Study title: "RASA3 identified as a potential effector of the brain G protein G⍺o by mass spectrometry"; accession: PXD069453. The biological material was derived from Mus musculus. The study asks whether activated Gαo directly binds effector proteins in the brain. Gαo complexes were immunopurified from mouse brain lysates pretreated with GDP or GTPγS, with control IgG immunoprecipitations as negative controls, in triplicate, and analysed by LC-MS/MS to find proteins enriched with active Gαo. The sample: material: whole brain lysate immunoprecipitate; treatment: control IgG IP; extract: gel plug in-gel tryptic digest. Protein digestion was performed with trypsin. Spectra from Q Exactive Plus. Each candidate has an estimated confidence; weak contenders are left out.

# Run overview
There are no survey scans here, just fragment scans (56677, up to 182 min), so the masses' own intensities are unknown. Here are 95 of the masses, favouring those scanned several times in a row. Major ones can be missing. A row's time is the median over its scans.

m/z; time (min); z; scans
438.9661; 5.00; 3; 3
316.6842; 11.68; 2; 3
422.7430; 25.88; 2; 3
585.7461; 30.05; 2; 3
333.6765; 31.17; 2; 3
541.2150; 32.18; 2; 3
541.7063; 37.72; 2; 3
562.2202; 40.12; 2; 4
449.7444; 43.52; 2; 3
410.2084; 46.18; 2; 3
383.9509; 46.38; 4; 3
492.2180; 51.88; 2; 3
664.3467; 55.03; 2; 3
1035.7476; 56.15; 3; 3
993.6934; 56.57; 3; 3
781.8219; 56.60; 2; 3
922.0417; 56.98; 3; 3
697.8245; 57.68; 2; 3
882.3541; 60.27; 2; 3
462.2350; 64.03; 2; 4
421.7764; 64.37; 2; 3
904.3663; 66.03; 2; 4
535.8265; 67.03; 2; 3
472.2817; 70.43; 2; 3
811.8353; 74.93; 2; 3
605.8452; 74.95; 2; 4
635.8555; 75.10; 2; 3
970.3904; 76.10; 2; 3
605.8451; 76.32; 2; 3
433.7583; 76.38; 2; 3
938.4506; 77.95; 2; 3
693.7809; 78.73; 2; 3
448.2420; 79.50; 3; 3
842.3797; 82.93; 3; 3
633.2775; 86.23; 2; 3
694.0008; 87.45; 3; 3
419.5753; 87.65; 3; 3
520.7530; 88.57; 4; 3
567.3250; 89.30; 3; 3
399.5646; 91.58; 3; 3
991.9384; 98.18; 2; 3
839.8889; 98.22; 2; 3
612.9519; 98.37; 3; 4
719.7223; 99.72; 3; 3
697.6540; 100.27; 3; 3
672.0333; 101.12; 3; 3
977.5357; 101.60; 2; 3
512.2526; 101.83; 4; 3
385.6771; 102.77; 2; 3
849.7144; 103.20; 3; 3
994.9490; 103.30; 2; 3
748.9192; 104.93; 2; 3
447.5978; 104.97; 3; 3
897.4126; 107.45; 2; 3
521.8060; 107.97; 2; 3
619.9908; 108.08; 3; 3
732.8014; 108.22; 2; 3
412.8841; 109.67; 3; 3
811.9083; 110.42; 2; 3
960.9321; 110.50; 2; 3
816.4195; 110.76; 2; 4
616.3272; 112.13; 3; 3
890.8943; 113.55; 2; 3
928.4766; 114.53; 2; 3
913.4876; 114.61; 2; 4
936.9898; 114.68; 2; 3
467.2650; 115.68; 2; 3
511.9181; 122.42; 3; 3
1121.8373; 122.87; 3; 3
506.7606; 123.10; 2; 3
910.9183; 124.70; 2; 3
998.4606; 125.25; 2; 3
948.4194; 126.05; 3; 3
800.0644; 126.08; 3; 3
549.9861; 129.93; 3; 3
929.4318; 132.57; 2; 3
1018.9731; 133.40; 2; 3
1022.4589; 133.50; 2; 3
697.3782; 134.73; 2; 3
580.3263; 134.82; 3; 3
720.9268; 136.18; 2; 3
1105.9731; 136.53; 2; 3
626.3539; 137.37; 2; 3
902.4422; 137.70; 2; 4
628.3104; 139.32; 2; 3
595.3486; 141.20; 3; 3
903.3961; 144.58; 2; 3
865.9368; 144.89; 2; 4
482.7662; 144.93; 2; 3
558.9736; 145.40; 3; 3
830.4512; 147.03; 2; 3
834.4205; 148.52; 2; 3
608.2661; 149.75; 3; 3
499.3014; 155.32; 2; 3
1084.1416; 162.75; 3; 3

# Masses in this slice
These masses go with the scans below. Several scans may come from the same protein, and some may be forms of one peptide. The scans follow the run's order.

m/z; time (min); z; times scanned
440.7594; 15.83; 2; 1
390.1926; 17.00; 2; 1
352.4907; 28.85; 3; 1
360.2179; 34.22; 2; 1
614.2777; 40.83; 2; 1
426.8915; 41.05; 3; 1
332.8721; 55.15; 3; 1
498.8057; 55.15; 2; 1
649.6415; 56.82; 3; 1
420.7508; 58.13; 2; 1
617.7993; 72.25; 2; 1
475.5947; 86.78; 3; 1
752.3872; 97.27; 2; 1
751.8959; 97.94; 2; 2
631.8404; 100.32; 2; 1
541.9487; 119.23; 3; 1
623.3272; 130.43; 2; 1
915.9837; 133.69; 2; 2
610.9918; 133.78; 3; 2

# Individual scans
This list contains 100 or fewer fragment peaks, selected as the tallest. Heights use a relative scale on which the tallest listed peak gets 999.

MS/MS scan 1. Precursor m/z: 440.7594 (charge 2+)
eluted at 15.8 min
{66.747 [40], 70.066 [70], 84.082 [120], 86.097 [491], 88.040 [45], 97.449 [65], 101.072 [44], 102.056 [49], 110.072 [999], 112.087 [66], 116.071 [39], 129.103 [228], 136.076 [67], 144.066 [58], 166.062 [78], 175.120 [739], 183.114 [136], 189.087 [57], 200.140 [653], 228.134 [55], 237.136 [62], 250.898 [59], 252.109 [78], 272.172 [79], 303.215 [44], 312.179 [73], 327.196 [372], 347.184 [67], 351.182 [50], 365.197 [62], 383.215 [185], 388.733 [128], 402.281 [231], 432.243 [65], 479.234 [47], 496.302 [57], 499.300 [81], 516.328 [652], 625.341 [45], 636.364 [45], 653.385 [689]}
Possible identities:
1. NLHNVKR (99%)
From: DmX-like protein 2 (Dmxl2, Q8BPN8)
Fragment ions:
  84.08 Imm-K-NH3
  86.10 Imm-L/I
  110.07 Imm-H
  112.09 Imm-R-NH3
  175.12 y1+
  200.14 a2+
  228.13 b2+
  252.11 int HN
  303.22 y2+
  327.20 y5++
  347.18 b3-H2O+
  365.20 b3+
  402.28 y3+
  432.24 precursor-NH3++
  479.23 b4+
  499.30 y4-NH3+
  516.33 y4+
  636.36 y5-NH3+
  653.39 y5+

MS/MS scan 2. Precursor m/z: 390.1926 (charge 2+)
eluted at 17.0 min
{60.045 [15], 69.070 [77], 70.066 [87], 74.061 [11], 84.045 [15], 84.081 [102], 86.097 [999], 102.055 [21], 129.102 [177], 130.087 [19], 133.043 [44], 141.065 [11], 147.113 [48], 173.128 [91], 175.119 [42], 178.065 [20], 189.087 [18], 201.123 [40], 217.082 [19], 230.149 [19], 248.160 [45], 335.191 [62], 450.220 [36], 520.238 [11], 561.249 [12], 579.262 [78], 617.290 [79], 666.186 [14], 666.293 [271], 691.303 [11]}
Possible identities:
1. ISEDSTK (99%)
From: DmX-like protein 2 (Dmxl2, Q8BPN8)
Fragment ions:
  60.05 Imm-S
  74.06 Imm-T
  84.05 Imm-E-H2O
  84.08 Imm-K-NH3
  86.10 Imm-L/I
  102.06 Imm-E
  129.10 y1-H2O+
  130.09 y1-NH3+
  147.11 y1+
  173.13 a2+
  189.09 int ST
  201.12 b2+
  217.08 int SE
  230.15 y2-H2O+
  248.16 y2+
  335.19 y3+
  450.22 y4+
  561.25 y5-H2O+
  579.26 y5+
  666.29 y6+

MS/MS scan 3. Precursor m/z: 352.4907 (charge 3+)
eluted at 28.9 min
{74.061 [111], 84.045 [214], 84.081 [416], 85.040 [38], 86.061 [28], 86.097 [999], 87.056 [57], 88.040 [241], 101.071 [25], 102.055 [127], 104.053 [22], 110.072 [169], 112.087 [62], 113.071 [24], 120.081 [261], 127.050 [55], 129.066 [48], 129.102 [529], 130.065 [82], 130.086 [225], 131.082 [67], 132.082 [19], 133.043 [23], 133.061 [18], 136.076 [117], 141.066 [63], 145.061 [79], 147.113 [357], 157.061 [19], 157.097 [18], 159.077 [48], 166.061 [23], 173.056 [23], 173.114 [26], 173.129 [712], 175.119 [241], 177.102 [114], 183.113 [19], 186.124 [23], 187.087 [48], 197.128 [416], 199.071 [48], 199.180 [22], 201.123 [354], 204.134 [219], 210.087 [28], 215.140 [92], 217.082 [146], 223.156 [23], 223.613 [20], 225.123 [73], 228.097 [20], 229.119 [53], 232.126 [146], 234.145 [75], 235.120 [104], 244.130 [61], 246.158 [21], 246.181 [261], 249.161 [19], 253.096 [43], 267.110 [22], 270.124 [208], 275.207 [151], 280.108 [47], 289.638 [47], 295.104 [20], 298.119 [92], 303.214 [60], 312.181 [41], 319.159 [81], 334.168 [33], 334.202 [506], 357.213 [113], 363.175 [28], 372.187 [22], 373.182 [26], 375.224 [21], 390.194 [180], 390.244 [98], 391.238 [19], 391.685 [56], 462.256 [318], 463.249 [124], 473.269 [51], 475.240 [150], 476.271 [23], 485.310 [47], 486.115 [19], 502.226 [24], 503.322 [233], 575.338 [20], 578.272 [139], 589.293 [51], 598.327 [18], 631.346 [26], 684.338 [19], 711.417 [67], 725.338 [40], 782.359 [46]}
Possible identities:
1. DGTGFDC[+57.0215]KR (90%)
From: DmX-like protein 2 (Dmxl2, Q8BPN8)
Fragment ions:
  74.06 Imm-T
  84.08 Imm-K-NH3
  88.04 a1+
  112.09 Imm-R-NH3
  120.08 Imm-F
  133.04 Imm-C(cam)
  145.06 a2+
  173.06 b2+
  175.12 y1+
  223.61 y3-NH3++
  232.13 y3++
  289.64 y4++
  303.21 y2+
  363.18 y5++
  391.69 y6++
  463.25 y3+
  578.27 y4+
  725.34 y5+
  782.36 y6+

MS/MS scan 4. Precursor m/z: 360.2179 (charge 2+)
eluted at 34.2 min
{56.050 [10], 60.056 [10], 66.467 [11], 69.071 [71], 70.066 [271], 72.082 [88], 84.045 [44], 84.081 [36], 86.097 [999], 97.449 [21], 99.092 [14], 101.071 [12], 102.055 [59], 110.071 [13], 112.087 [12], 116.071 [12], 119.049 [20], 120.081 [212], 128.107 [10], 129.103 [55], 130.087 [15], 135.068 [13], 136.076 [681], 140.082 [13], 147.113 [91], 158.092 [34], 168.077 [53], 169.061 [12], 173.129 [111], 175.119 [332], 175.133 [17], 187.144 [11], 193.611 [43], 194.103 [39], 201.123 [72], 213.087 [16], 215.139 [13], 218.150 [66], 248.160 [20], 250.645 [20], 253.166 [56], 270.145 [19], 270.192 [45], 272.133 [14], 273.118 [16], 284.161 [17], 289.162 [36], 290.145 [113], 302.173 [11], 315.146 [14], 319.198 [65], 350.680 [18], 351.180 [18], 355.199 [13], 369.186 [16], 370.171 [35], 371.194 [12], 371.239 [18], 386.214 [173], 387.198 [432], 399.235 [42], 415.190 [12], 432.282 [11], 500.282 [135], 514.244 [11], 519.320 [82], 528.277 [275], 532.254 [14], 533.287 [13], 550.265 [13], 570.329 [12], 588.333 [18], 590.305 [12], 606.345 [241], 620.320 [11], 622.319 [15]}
Possible identities:
1. ISSLTAK (99%)
From: DmX-like protein 2 (Dmxl2, Q8BPN8)
Fragment ions:
  84.08 Imm-K-NH3
  86.10 Imm-L/I
  129.10 y1-H2O+
  130.09 y1-NH3+
  147.11 y1+
  173.13 a2+
  201.12 b2+
  218.15 y2+
  270.15 b3-H2O+
  302.17 y3-NH3+
  319.20 y3+
  432.28 y4+
  588.33 y6-H2O+
  606.35 y6+

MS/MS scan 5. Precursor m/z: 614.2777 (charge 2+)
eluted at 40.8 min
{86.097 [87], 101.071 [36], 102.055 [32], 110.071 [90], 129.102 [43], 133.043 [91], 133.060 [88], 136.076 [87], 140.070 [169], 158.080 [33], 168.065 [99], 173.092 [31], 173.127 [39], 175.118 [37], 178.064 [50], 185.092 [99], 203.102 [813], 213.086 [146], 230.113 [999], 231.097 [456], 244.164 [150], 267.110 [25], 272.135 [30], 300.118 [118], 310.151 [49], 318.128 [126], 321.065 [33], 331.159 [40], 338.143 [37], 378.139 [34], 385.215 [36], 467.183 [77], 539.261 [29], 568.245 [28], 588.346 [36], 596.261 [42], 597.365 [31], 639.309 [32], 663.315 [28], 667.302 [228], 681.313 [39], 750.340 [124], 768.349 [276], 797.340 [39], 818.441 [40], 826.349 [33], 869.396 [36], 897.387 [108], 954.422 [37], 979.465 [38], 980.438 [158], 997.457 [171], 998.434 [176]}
Possible identities:
1. TESIEEHATPN (99%)
From: DmX-like protein 2 (Dmxl2, Q8BPN8)
Fragment ions:
  86.10 Imm-L/I
  102.06 Imm-E
  110.07 Imm-H
  133.06 y1+
  173.09 int AT
  203.10 a2+
  213.09 b2-H2O+
  230.11 y2+
  231.10 b2+
  300.12 b3-H2O+
  310.15 int HAT
  318.13 b3+
  331.16 y3+
  338.14 int EHA
  467.18 int EEHA
  539.26 y5+
  797.34 y7+
  826.35 b7+
  869.40 a8+
  897.39 b8+
  980.44 b9-H2O+
  997.46 y9+
  998.43 b9+

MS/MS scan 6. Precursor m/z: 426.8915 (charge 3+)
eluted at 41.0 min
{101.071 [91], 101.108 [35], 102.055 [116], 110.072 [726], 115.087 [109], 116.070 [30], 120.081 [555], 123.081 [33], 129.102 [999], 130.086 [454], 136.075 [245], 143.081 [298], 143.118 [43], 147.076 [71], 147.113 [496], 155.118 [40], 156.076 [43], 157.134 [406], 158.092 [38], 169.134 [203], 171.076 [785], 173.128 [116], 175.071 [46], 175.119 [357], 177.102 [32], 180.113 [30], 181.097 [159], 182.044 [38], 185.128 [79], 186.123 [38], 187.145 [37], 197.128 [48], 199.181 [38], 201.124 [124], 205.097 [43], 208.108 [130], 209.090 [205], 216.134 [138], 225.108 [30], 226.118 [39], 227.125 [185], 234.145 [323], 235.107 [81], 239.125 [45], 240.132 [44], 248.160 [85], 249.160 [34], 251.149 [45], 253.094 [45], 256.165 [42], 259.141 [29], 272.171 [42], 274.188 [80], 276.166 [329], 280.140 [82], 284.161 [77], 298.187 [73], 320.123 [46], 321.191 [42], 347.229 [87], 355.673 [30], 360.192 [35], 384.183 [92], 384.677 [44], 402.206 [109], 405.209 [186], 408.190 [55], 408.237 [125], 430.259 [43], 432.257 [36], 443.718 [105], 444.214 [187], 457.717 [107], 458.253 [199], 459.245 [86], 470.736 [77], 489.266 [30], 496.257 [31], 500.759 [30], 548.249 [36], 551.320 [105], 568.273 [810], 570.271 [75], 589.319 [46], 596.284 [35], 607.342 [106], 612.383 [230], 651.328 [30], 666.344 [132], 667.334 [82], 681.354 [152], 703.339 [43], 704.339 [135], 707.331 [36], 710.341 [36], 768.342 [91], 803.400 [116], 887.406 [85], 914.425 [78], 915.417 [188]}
Possible identities:
1. QPIHHN[+0.9840]GFISK (99%)
From: DmX-like protein 2 (Dmxl2, Q8BPN8)
Fragment ions:
  101.07 a1+
  101.11 Imm-K
  110.07 Imm-H
  120.08 Imm-F
  129.10 y1-H2O+
  130.09 y1-NH3+
  147.11 y1+
  208.11 b2-H2O+
  209.09 b2-NH3+
  216.13 y2-H2O+
  226.12 b2+
  234.15 y2+
  276.17 y5++
  320.12 int N[+0.9840]GF
  321.19 b3-H2O+
  347.23 y3+
  355.67 b6-H2O++
  384.18 b7-H2O++
  384.68 b7-NH3++
  402.21 y7++
  457.72 b8-H2O++
  458.25 b4-H2O+
  470.74 y8++
  551.32 y5+
  666.34 y6+
  710.34 b6-H2O+
  768.34 b7-NH3+
  803.40 y7+
  914.43 b8-H2O+
  915.42 b8-NH3+

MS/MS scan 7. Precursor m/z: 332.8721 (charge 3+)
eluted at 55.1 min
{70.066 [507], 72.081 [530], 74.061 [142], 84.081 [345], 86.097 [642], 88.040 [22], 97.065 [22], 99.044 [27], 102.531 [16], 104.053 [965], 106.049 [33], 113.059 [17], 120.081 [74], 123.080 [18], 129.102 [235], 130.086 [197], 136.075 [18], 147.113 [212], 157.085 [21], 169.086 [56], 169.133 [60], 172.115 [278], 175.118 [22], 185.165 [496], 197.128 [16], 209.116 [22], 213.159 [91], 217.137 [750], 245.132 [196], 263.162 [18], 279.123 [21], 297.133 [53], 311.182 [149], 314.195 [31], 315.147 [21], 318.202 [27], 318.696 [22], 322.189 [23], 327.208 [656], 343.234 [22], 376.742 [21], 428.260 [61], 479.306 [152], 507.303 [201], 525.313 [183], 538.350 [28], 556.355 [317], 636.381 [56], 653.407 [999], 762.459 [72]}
Possible identities:
1. MLVPGRPVK (99%)
From: DmX-like protein 2 (Dmxl2, Q8BPN8)
Fragment ions:
  70.07 Imm-P
  72.08 Imm-V
  74.06 y1++
  84.08 Imm-K-NH3
  86.10 Imm-L/I
  104.05 Imm-M
  129.10 y1-H2O+
  130.09 y1-NH3+
  147.11 y1+
  169.13 int VP-CO
  185.17 int LV-CO
  197.13 int VP
  213.16 int LV
  217.14 a2+
  245.13 b2+
  311.18 int PGR
  318.70 y6-NH3++
  327.21 y6++
  343.23 y3+
  376.74 y7++
  507.30 int PGRPV
  556.36 y5+
  636.38 y6-NH3+
  653.41 y6+

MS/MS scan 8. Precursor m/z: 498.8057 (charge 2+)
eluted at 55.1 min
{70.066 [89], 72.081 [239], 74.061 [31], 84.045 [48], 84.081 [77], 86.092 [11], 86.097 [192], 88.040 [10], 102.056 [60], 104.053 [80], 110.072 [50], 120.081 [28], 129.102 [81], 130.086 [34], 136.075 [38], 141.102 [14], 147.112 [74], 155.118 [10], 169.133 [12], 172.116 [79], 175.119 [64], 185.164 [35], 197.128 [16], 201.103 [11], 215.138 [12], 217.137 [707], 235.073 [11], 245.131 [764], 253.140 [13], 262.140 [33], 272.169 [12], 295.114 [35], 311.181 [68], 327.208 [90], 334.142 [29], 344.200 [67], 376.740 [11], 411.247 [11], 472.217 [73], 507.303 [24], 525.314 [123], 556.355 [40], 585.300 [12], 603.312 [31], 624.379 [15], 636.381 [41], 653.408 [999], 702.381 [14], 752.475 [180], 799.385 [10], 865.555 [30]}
Same neutral mass as scan 7, in a different charge state and at about the same time. The peaks in common include scan 7's b2+, y1+, y5+, y6+, y6++ and y7++.
Possible identities:
1. MLVPGRPVK (99%)
From: DmX-like protein 2 (Dmxl2, Q8BPN8)
Fragment ions:
  70.07 Imm-P
  72.08 Imm-V
  84.08 Imm-K-NH3
  86.10 Imm-L/I
  104.05 Imm-M
  129.10 y1-H2O+
  130.09 y1-NH3+
  147.11 y1+
  169.13 int VP-CO
  197.13 int VP
  217.14 a2+
  245.13 b2+
  311.18 int PGR
  327.21 y6++
  344.20 b3+
  376.74 y7++
  507.30 int PGRPV
  556.36 y5+
  636.38 y6-NH3+
  653.41 y6+
  752.48 y7+
  865.56 y8+

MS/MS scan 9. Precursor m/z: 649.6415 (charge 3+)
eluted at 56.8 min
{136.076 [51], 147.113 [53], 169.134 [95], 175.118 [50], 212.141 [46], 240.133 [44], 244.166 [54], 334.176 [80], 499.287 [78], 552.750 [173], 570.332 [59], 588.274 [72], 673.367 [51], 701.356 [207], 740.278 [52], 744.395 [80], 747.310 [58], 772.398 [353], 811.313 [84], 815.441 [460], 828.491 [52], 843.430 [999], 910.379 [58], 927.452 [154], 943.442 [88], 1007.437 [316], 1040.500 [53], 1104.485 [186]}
Possible identities:
1. RQSESIAAPPVASEDM[+15.9949]DK (99%)
From: DmX-like protein 2 (Dmxl2, Q8BPN8)
Fragment ions:
  147.11 y1+
  240.13 int AAP
  552.75 y10++
  588.27 b5+
  673.37 a6+
  701.36 b6+
  740.28 y6+
  772.40 b7+
  811.31 y7+
  815.44 a8+
  843.43 b8+
  910.38 y8+
  943.44 y9-CH4SO+
  1007.44 y9+
  1104.49 y10+

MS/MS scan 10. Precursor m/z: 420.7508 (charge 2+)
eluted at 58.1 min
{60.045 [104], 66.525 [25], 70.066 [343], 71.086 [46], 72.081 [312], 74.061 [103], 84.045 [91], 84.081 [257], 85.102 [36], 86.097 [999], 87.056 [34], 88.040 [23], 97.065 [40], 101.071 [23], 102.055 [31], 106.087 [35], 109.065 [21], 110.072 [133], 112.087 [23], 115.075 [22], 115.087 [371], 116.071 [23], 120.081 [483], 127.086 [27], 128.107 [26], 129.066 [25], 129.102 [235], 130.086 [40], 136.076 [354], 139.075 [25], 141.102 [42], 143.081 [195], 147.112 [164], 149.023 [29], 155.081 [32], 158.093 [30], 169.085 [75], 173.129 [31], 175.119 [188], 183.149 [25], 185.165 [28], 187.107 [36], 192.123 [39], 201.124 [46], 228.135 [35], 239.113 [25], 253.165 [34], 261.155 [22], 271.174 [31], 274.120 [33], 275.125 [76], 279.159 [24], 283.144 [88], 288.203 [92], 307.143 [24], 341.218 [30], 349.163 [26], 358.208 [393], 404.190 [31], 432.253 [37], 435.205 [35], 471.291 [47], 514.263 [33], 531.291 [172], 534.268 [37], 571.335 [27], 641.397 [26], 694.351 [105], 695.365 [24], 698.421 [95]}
Possible identities:
1. AAGGLLPGGK (99%)
From: Striatin-interacting protein 1 (Strip1, Q8C079)
Fragment ions:
  70.07 Imm-P
  84.08 Imm-K-NH3
  86.10 Imm-L/I
  101.07 int AG-CO
  115.09 a2+
  127.09 int PG-CO
  129.07 int AG
  129.10 y1-H2O+
  130.09 y1-NH3+
  143.08 b2+
  147.11 y1+
  155.08 int PG
  187.11 y2-NH3+
  228.14 int GGL
  239.11 b4-H2O+
  261.16 y3+
  341.22 int GGLL
  358.21 y4+
  471.29 y5+
  641.40 y7+
  698.42 y8+

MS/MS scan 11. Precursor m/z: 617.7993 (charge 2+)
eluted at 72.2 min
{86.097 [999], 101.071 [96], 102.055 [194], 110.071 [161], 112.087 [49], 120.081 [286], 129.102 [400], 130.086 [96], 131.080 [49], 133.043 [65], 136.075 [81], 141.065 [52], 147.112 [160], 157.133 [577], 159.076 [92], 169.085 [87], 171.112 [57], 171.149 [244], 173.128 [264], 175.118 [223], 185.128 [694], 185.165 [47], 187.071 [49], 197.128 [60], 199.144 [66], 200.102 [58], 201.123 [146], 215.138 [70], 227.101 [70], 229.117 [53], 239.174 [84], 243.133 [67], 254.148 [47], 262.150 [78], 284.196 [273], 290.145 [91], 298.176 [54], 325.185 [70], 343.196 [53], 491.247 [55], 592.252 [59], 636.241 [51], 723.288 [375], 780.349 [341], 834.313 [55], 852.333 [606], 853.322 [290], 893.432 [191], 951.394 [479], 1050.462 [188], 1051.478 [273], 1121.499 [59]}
Possible identities:
1. LAVVEMQC[+57.0215]ER (99%)
From: HECT domain E3 ubiquitin protein ligase 4 (Hectd4, E9Q2E4)
Fragment ions:
  86.10 Imm-L/I
  101.07 Imm-Q
  102.06 Imm-E
  112.09 Imm-R-NH3
  133.04 Imm-C(cam)
  157.13 a2+
  171.11 int AV
  171.15 int VV-CO
  175.12 y1+
  185.13 b2+
  199.14 int VV
  201.12 int VE-CO
  229.12 int VE
  284.20 b3+
  592.25 y4+
  723.29 y5+
  834.31 y6-H2O+
  852.33 y6+
  951.39 y7+
  1050.46 y8+
  1121.50 y9+

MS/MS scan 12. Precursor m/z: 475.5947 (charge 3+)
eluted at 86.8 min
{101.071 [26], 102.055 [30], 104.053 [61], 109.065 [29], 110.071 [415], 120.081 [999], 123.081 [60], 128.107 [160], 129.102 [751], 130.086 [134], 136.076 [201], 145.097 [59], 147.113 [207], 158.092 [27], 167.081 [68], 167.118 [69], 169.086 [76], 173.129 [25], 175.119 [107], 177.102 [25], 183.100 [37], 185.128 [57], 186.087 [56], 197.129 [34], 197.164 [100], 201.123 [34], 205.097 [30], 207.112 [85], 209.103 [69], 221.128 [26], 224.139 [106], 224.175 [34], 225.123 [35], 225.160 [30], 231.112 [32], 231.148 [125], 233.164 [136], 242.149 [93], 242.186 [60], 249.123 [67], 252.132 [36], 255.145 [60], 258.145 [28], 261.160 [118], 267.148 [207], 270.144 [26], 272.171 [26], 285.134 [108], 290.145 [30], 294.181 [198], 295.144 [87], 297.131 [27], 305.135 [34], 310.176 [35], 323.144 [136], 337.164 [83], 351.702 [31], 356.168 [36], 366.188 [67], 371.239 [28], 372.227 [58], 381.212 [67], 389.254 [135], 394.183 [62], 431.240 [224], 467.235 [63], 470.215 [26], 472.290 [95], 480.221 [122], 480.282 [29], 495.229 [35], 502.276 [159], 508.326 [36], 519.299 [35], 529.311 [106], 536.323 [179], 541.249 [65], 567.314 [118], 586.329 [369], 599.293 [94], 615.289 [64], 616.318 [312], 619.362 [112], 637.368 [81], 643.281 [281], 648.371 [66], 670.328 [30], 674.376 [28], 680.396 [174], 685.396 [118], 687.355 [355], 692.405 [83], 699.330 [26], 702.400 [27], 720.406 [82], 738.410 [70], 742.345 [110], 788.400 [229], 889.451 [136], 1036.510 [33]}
Possible identities:
1. KLFFTTANAHFK (99%)
From: DmX-like protein 2 (Dmxl2, Q8BPN8)
Fragment ions:
  110.07 Imm-H
  120.08 Imm-F
  129.10 y1-H2O+
  130.09 y1-NH3+
  147.11 y1+
  158.09 int AN-CO
  186.09 int AN
  209.10 int AH
  221.13 int FT-CO
  224.18 b2-H2O+
  225.16 b2-NH3+
  231.11 int FT-H2O
  233.16 int LF-CO
  242.19 b2+
  249.12 int FT
  261.16 int LF
  267.15 int FF-CO
  285.13 int HF
  294.18 y2+
  295.14 int FF
  323.14 int NAH
  356.17 int AHF
  371.24 b3-H2O+
  372.23 b3-NH3+
  389.25 b3+
  394.18 int ANAH
  431.24 y3+
  470.22 int NAHF
  502.28 y4+
  508.33 a4+
  519.30 b4-NH3+
  536.32 b4+
  599.29 y5-NH3+
  616.32 y5+
  619.36 b5-H2O+
  637.37 b5+
  670.33 y6-NH3+
  687.36 y6+
  720.41 b6-H2O+
  738.41 b6+
  788.40 y7+
  889.45 y8+
  1036.51 y9+

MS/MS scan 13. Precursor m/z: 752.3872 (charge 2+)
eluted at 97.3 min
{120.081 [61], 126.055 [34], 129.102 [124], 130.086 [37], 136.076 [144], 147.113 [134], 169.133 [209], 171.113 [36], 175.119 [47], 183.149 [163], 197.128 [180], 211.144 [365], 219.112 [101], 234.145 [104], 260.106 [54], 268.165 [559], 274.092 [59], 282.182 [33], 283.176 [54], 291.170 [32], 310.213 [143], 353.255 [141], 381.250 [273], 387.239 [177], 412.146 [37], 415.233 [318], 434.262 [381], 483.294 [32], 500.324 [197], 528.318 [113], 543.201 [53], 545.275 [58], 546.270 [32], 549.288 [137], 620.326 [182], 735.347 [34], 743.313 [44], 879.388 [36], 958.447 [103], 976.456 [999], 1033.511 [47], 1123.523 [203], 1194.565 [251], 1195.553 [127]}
Possible identities:
1. IPVAFPSGDAN[+0.9840]SLSK (99%)
From: DmX-like protein 2 (Dmxl2, Q8BPN8)
Fragment ions:
  120.08 Imm-F
  129.10 y1-H2O+
  130.09 y1-NH3+
  147.11 y1+
  169.13 int PV-CO
  171.11 int VA
  183.15 a2+
  197.13 int PV
  211.14 b2+
  219.11 int AF
  234.15 y2+
  268.17 int PVA
  310.21 b3+
  353.26 a4+
  381.25 b4+
  415.23 int PVAF
  434.26 y4+
  500.32 a5+
  528.32 b5+
  543.20 int PSGDAN[+0.9840]
  549.29 y5+
  620.33 y6+
  735.35 y7+
  958.45 y10-H2O+
  976.46 y10+
  1123.52 y11+
  1194.57 y12+

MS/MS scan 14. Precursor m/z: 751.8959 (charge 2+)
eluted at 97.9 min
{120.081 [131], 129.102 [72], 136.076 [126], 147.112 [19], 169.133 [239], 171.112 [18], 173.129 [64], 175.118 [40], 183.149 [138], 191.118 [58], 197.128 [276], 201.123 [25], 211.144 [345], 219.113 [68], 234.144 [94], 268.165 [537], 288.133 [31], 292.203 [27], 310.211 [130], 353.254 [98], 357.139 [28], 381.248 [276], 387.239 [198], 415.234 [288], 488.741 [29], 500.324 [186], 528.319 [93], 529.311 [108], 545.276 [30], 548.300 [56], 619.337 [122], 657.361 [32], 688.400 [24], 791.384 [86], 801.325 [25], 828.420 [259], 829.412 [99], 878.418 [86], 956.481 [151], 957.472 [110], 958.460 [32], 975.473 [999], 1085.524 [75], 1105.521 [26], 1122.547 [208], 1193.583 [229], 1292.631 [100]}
Relative to scan 13, this peptide measures about 0.98 Da lighter. Shared peaks include that scan's b2+, b3+, b4+, b5+, y1+ and y2+. Moved by the same mass: that scan's y5+ to 548.30, y6+ to 619.34, y10+ to 975.47, y11+ to 1122.55, y12+ to 1193.58.
Possible identities:
1. IPVAFPSGDANSLSK (99%)
From: DmX-like protein 2 (Dmxl2, Q8BPN8)
Fragment ions:
  120.08 Imm-F
  129.10 y1-H2O+
  147.11 y1+
  169.13 int PV-CO
  171.11 int VA
  173.13 int SL-CO
  183.15 a2+
  191.12 int AF-CO
  197.13 int PV
  201.12 int SL
  211.14 b2+
  219.11 int AF
  234.14 y2+
  268.17 int PVA
  292.20 b3-H2O+
  310.21 b3+
  353.25 a4+
  357.14 int PSGD
  381.25 b4+
  415.23 int PVAF
  500.32 a5+
  528.32 b5+
  548.30 y5+
  619.34 y6+
  791.38 y8+
  878.42 y9+
  957.47 y10-H2O+
  958.46 y10-NH3+
  975.47 y10+
  1105.52 y11-NH3+
  1122.55 y11+
  1193.58 y12+
  1292.63 y13+

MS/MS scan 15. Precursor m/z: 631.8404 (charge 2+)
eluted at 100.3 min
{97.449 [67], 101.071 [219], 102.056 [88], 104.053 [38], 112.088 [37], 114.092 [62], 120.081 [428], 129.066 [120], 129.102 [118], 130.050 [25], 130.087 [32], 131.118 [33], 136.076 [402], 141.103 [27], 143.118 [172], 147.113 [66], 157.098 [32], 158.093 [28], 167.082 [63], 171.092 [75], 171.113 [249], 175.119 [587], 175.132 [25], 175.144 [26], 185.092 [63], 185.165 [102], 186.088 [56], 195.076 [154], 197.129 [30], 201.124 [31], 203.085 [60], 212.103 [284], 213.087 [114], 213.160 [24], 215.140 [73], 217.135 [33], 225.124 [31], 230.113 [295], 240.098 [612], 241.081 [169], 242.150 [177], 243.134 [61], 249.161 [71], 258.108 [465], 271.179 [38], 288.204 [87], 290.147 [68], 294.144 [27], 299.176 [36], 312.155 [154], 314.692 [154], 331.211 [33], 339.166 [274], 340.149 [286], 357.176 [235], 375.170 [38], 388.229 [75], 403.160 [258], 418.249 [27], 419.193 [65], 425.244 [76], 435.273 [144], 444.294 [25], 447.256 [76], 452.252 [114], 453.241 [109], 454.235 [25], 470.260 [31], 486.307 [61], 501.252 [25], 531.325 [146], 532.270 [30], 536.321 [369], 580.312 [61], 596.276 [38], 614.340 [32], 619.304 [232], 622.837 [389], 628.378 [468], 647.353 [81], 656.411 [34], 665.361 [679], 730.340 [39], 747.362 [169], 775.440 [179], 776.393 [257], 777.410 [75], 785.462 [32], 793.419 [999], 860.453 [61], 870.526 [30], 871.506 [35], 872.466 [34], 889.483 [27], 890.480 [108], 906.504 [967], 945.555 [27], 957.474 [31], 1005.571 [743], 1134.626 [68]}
Possible identities:
1. QEVLQETFIR (99%)
From: DmX-like protein 2 (Dmxl2, Q8BPN8)
Fragment ions:
  101.07 a1+
  102.06 Imm-E
  112.09 Imm-R-NH3
  120.08 Imm-F
  158.09 y1-NH3+
  175.12 y1+
  185.17 int VL-CO
  213.16 int VL
  230.11 a2+
  240.10 b2-H2O+
  241.08 b2-NH3+
  242.15 int LQ
  258.11 b2+
  271.18 y2-NH3+
  288.20 y2+
  339.17 b3-H2O+
  340.15 b3-NH3+
  357.18 b3+
  418.25 y3-NH3+
  435.27 y3+
  452.25 b4-H2O+
  453.24 b4-NH3+
  470.26 b4+
  536.32 y4+
  580.31 b5-H2O+
  622.84 precursor-H2O++
  647.35 y5-H2O+
  665.36 y5+
  776.39 y6-NH3+
  793.42 y6+
  889.48 y7-NH3+
  906.50 y7+
  957.47 b8-H2O+
  1005.57 y8+
  1134.63 y9+

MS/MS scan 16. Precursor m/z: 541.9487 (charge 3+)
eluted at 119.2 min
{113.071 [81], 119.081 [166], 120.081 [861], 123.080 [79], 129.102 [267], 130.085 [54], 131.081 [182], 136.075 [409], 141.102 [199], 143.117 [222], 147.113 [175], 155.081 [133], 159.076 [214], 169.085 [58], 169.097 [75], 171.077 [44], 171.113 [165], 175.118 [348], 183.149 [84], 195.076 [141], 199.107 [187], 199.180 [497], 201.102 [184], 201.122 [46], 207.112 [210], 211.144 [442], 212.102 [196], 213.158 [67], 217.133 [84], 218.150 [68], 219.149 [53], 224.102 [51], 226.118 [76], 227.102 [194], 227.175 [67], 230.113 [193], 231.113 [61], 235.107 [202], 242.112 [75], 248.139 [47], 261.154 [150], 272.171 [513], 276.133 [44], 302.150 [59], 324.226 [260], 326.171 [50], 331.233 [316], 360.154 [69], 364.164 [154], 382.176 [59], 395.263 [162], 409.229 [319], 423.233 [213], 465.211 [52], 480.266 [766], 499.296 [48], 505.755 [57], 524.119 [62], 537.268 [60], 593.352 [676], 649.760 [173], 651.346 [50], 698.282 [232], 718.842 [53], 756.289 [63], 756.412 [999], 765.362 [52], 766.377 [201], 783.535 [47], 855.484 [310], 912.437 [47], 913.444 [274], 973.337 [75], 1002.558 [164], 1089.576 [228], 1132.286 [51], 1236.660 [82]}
Possible identities:
1. ASTQFSFVYLAHPR (99%)
From: DmX-like protein 2 (Dmxl2, Q8BPN8)
Fragment ions:
  120.08 Imm-F
  131.08 a2+
  136.08 Imm-Y
  159.08 b2+
  175.12 y1+
  207.11 int FS-CO
  212.10 int TQ-H2O
  230.11 int TQ
  235.11 int FS
  242.11 b3-H2O+
  248.14 int QF-CO
  272.17 y2+
  276.13 int QF
  364.16 int FSF-H2O
  382.18 int FSF
  409.23 y3+
  480.27 y4+
  593.35 y5+
  756.41 y6+
  855.48 y7+
  1002.56 y8+
  1089.58 y9+
  1236.66 y10+

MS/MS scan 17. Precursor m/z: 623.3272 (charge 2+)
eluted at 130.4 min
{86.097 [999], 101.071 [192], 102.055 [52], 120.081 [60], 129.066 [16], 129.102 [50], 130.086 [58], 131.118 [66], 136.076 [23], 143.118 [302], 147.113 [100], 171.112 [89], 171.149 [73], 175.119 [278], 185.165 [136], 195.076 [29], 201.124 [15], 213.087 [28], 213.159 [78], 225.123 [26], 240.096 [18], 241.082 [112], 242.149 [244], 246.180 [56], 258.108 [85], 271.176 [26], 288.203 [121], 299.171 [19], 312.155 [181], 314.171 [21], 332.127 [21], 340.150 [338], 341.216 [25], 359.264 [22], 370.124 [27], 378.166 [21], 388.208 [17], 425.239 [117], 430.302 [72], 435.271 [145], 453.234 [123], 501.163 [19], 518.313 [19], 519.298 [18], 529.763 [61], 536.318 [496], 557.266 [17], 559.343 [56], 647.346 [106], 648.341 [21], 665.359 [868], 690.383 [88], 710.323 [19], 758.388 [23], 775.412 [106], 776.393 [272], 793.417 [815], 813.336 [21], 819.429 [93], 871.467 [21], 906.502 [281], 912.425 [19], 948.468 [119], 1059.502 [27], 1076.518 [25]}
Relative to scan 15, the neutral mass is about 17.03 Da lighter. Shared peaks include that scan's y1+, y2+, y3+, y4+, y5+, y6+ and y7+. Moved by the same mass: that scan's b2+ to 241.08, b3+ to 340.15, b4+ to 453.23.
Possible identities:
1. [-17.0265]-QEVLQETFIR (99%)
From: DmX-like protein 2 (Dmxl2, Q8BPN8)
Fragment ions:
  86.10 Imm-L/I
  101.07 Imm-Q
  102.06 Imm-E
  120.08 Imm-F
  175.12 y1+
  185.17 int VL-CO
  213.09 a2+
  213.16 int VL
  240.10 int QE-H2O
  241.08 b2+
  242.15 int LQ
  258.11 int QE
  271.18 y2-NH3+
  288.20 y2+
  312.16 a3+
  340.15 b3+
  341.22 int VLQ
  378.17 int ETF
  388.21 y6-H2O++
  425.24 a4+
  435.27 y3+
  453.23 b4+
  518.31 y4-H2O+
  536.32 y4+
  647.35 y5-H2O+
  665.36 y5+
  775.41 y6-H2O+
  776.39 y6-NH3+
  793.42 y6+
  906.50 y7+

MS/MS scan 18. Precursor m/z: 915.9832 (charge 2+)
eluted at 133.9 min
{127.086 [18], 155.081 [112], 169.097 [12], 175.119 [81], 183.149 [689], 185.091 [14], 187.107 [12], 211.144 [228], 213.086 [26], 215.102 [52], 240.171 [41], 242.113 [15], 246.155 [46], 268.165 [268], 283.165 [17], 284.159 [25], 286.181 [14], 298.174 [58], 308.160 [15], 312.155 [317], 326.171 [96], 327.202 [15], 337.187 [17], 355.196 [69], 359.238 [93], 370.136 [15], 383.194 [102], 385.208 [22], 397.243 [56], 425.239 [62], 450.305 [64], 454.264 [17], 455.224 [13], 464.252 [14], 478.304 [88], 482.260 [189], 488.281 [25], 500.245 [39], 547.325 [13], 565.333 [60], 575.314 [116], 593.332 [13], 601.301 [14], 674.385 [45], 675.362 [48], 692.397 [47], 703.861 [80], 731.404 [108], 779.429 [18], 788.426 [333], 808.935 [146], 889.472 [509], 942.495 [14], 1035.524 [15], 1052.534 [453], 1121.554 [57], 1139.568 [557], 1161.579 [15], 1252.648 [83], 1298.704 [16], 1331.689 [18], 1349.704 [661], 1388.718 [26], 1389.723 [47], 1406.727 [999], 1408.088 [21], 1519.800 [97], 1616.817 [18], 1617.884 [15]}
Possible identities:
1. VDPIGPLSYTGGVSELAR (99%)
From: DmX-like protein 2 (Dmxl2, Q8BPN8)
Fragment ions:
  127.09 int GP-CO
  155.08 int GP
  175.12 y1+
  183.15 int PI-CO
  185.09 int DP-CO
  187.11 a2+
  211.14 int PI
  213.09 int DP
  215.10 b2+
  246.16 y2+
  268.17 int PIG
  284.16 a3+
  298.17 int PLS
  312.16 b3+
  326.17 int DPI
  355.20 int GPLS
  359.24 y3+
  383.19 int DPIG
  397.24 a4+
  425.24 b4+
  454.26 a5+
  464.25 b5-H2O+
  478.30 int PIGPL
  482.26 b5+
  488.28 y4+
  565.33 int PIGPLS
  575.31 y5+
  674.39 y6+
  675.36 y13++
  692.40 b7+
  703.86 y14++
  731.40 y7+
  779.43 b8+
  788.43 y8+
  808.94 y16++
  889.47 y9+
  942.50 b9+
  1052.53 y10+
  1121.55 y11-H2O+
  1139.57 y11+
  1252.65 y12+
  1331.69 y13-H2O+
  1349.70 y13+
  1388.72 y14-H2O+
  1406.73 y14+
  1519.80 y15+

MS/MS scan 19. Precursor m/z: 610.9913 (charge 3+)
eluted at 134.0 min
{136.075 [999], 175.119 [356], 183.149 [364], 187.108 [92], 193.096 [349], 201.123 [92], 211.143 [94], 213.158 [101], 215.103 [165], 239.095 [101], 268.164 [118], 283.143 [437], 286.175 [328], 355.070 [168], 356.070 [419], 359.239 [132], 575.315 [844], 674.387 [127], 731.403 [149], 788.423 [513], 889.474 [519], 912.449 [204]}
Same neutral mass as scan 18, in a different charge state and at about the same time. Shared peaks include that scan's b2+, y1+, y3+, y5+, y6+, y7+, y8+ and y9+.
Possible identities:
1. VDPIGPLSYTGGVSELAR (90%)
From: DmX-like protein 2 (Dmxl2, Q8BPN8)
Fragment ions:
  136.08 Imm-Y
  175.12 y1+
  183.15 int PI-CO
  187.11 a2+
  201.12 int LS
  211.14 int PI
  215.10 b2+
  268.16 int PIG
  359.24 y3+
  575.32 y5+
  674.39 y6+
  731.40 y7+
  788.42 y8+
  889.47 y9+

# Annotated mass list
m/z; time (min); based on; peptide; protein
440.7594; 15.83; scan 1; NLHNVKR; Dmxl2
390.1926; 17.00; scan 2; ISEDSTK; Dmxl2
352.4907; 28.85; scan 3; DGTGFDC[+57.0215]KR; Dmxl2
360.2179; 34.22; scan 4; ISSLTAK; Dmxl2
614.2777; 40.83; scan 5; TESIEEHATPN; Dmxl2
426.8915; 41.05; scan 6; QPIHHN[+0.9840]GFISK; Dmxl2
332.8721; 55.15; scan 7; MLVPGRPVK; Dmxl2
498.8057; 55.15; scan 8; MLVPGRPVK; Dmxl2
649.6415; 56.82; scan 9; RQSESIAAPPVASEDM[+15.9949]DK; Dmxl2
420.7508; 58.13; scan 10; AAGGLLPGGK; Strip1
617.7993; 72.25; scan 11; LAVVEMQC[+57.0215]ER; Hectd4
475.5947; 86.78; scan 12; KLFFTTANAHFK; Dmxl2
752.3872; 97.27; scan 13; IPVAFPSGDAN[+0.9840]SLSK; Dmxl2
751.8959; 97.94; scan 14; IPVAFPSGDANSLSK; Dmxl2
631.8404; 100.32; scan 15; QEVLQETFIR; Dmxl2
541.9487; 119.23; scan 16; ASTQFSFVYLAHPR; Dmxl2
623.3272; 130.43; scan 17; [-17.0265]-QEVLQETFIR; Dmxl2
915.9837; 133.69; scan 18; VDPIGPLSYTGGVSELAR; Dmxl2
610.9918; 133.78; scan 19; VDPIGPLSYTGGVSELAR; Dmxl2

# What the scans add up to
- Scans 1, 2, 3, 4, 5, 6, 7, 8, 9, 12, 13, 14, 15, 16, 17, 18 and 19: 13 peptides of DmX-like protein 2 (Dmxl2, Q8BPN8). These scans cover residues 220-233, 546-560, 729-746, 1089-1099, 1444-1450, 1781-1789, 1882-1893, 1913-1919, 2298-2308, 2392-2409, 2418-2426, 2617-2626 and 2758-2764 of its 3032 residues.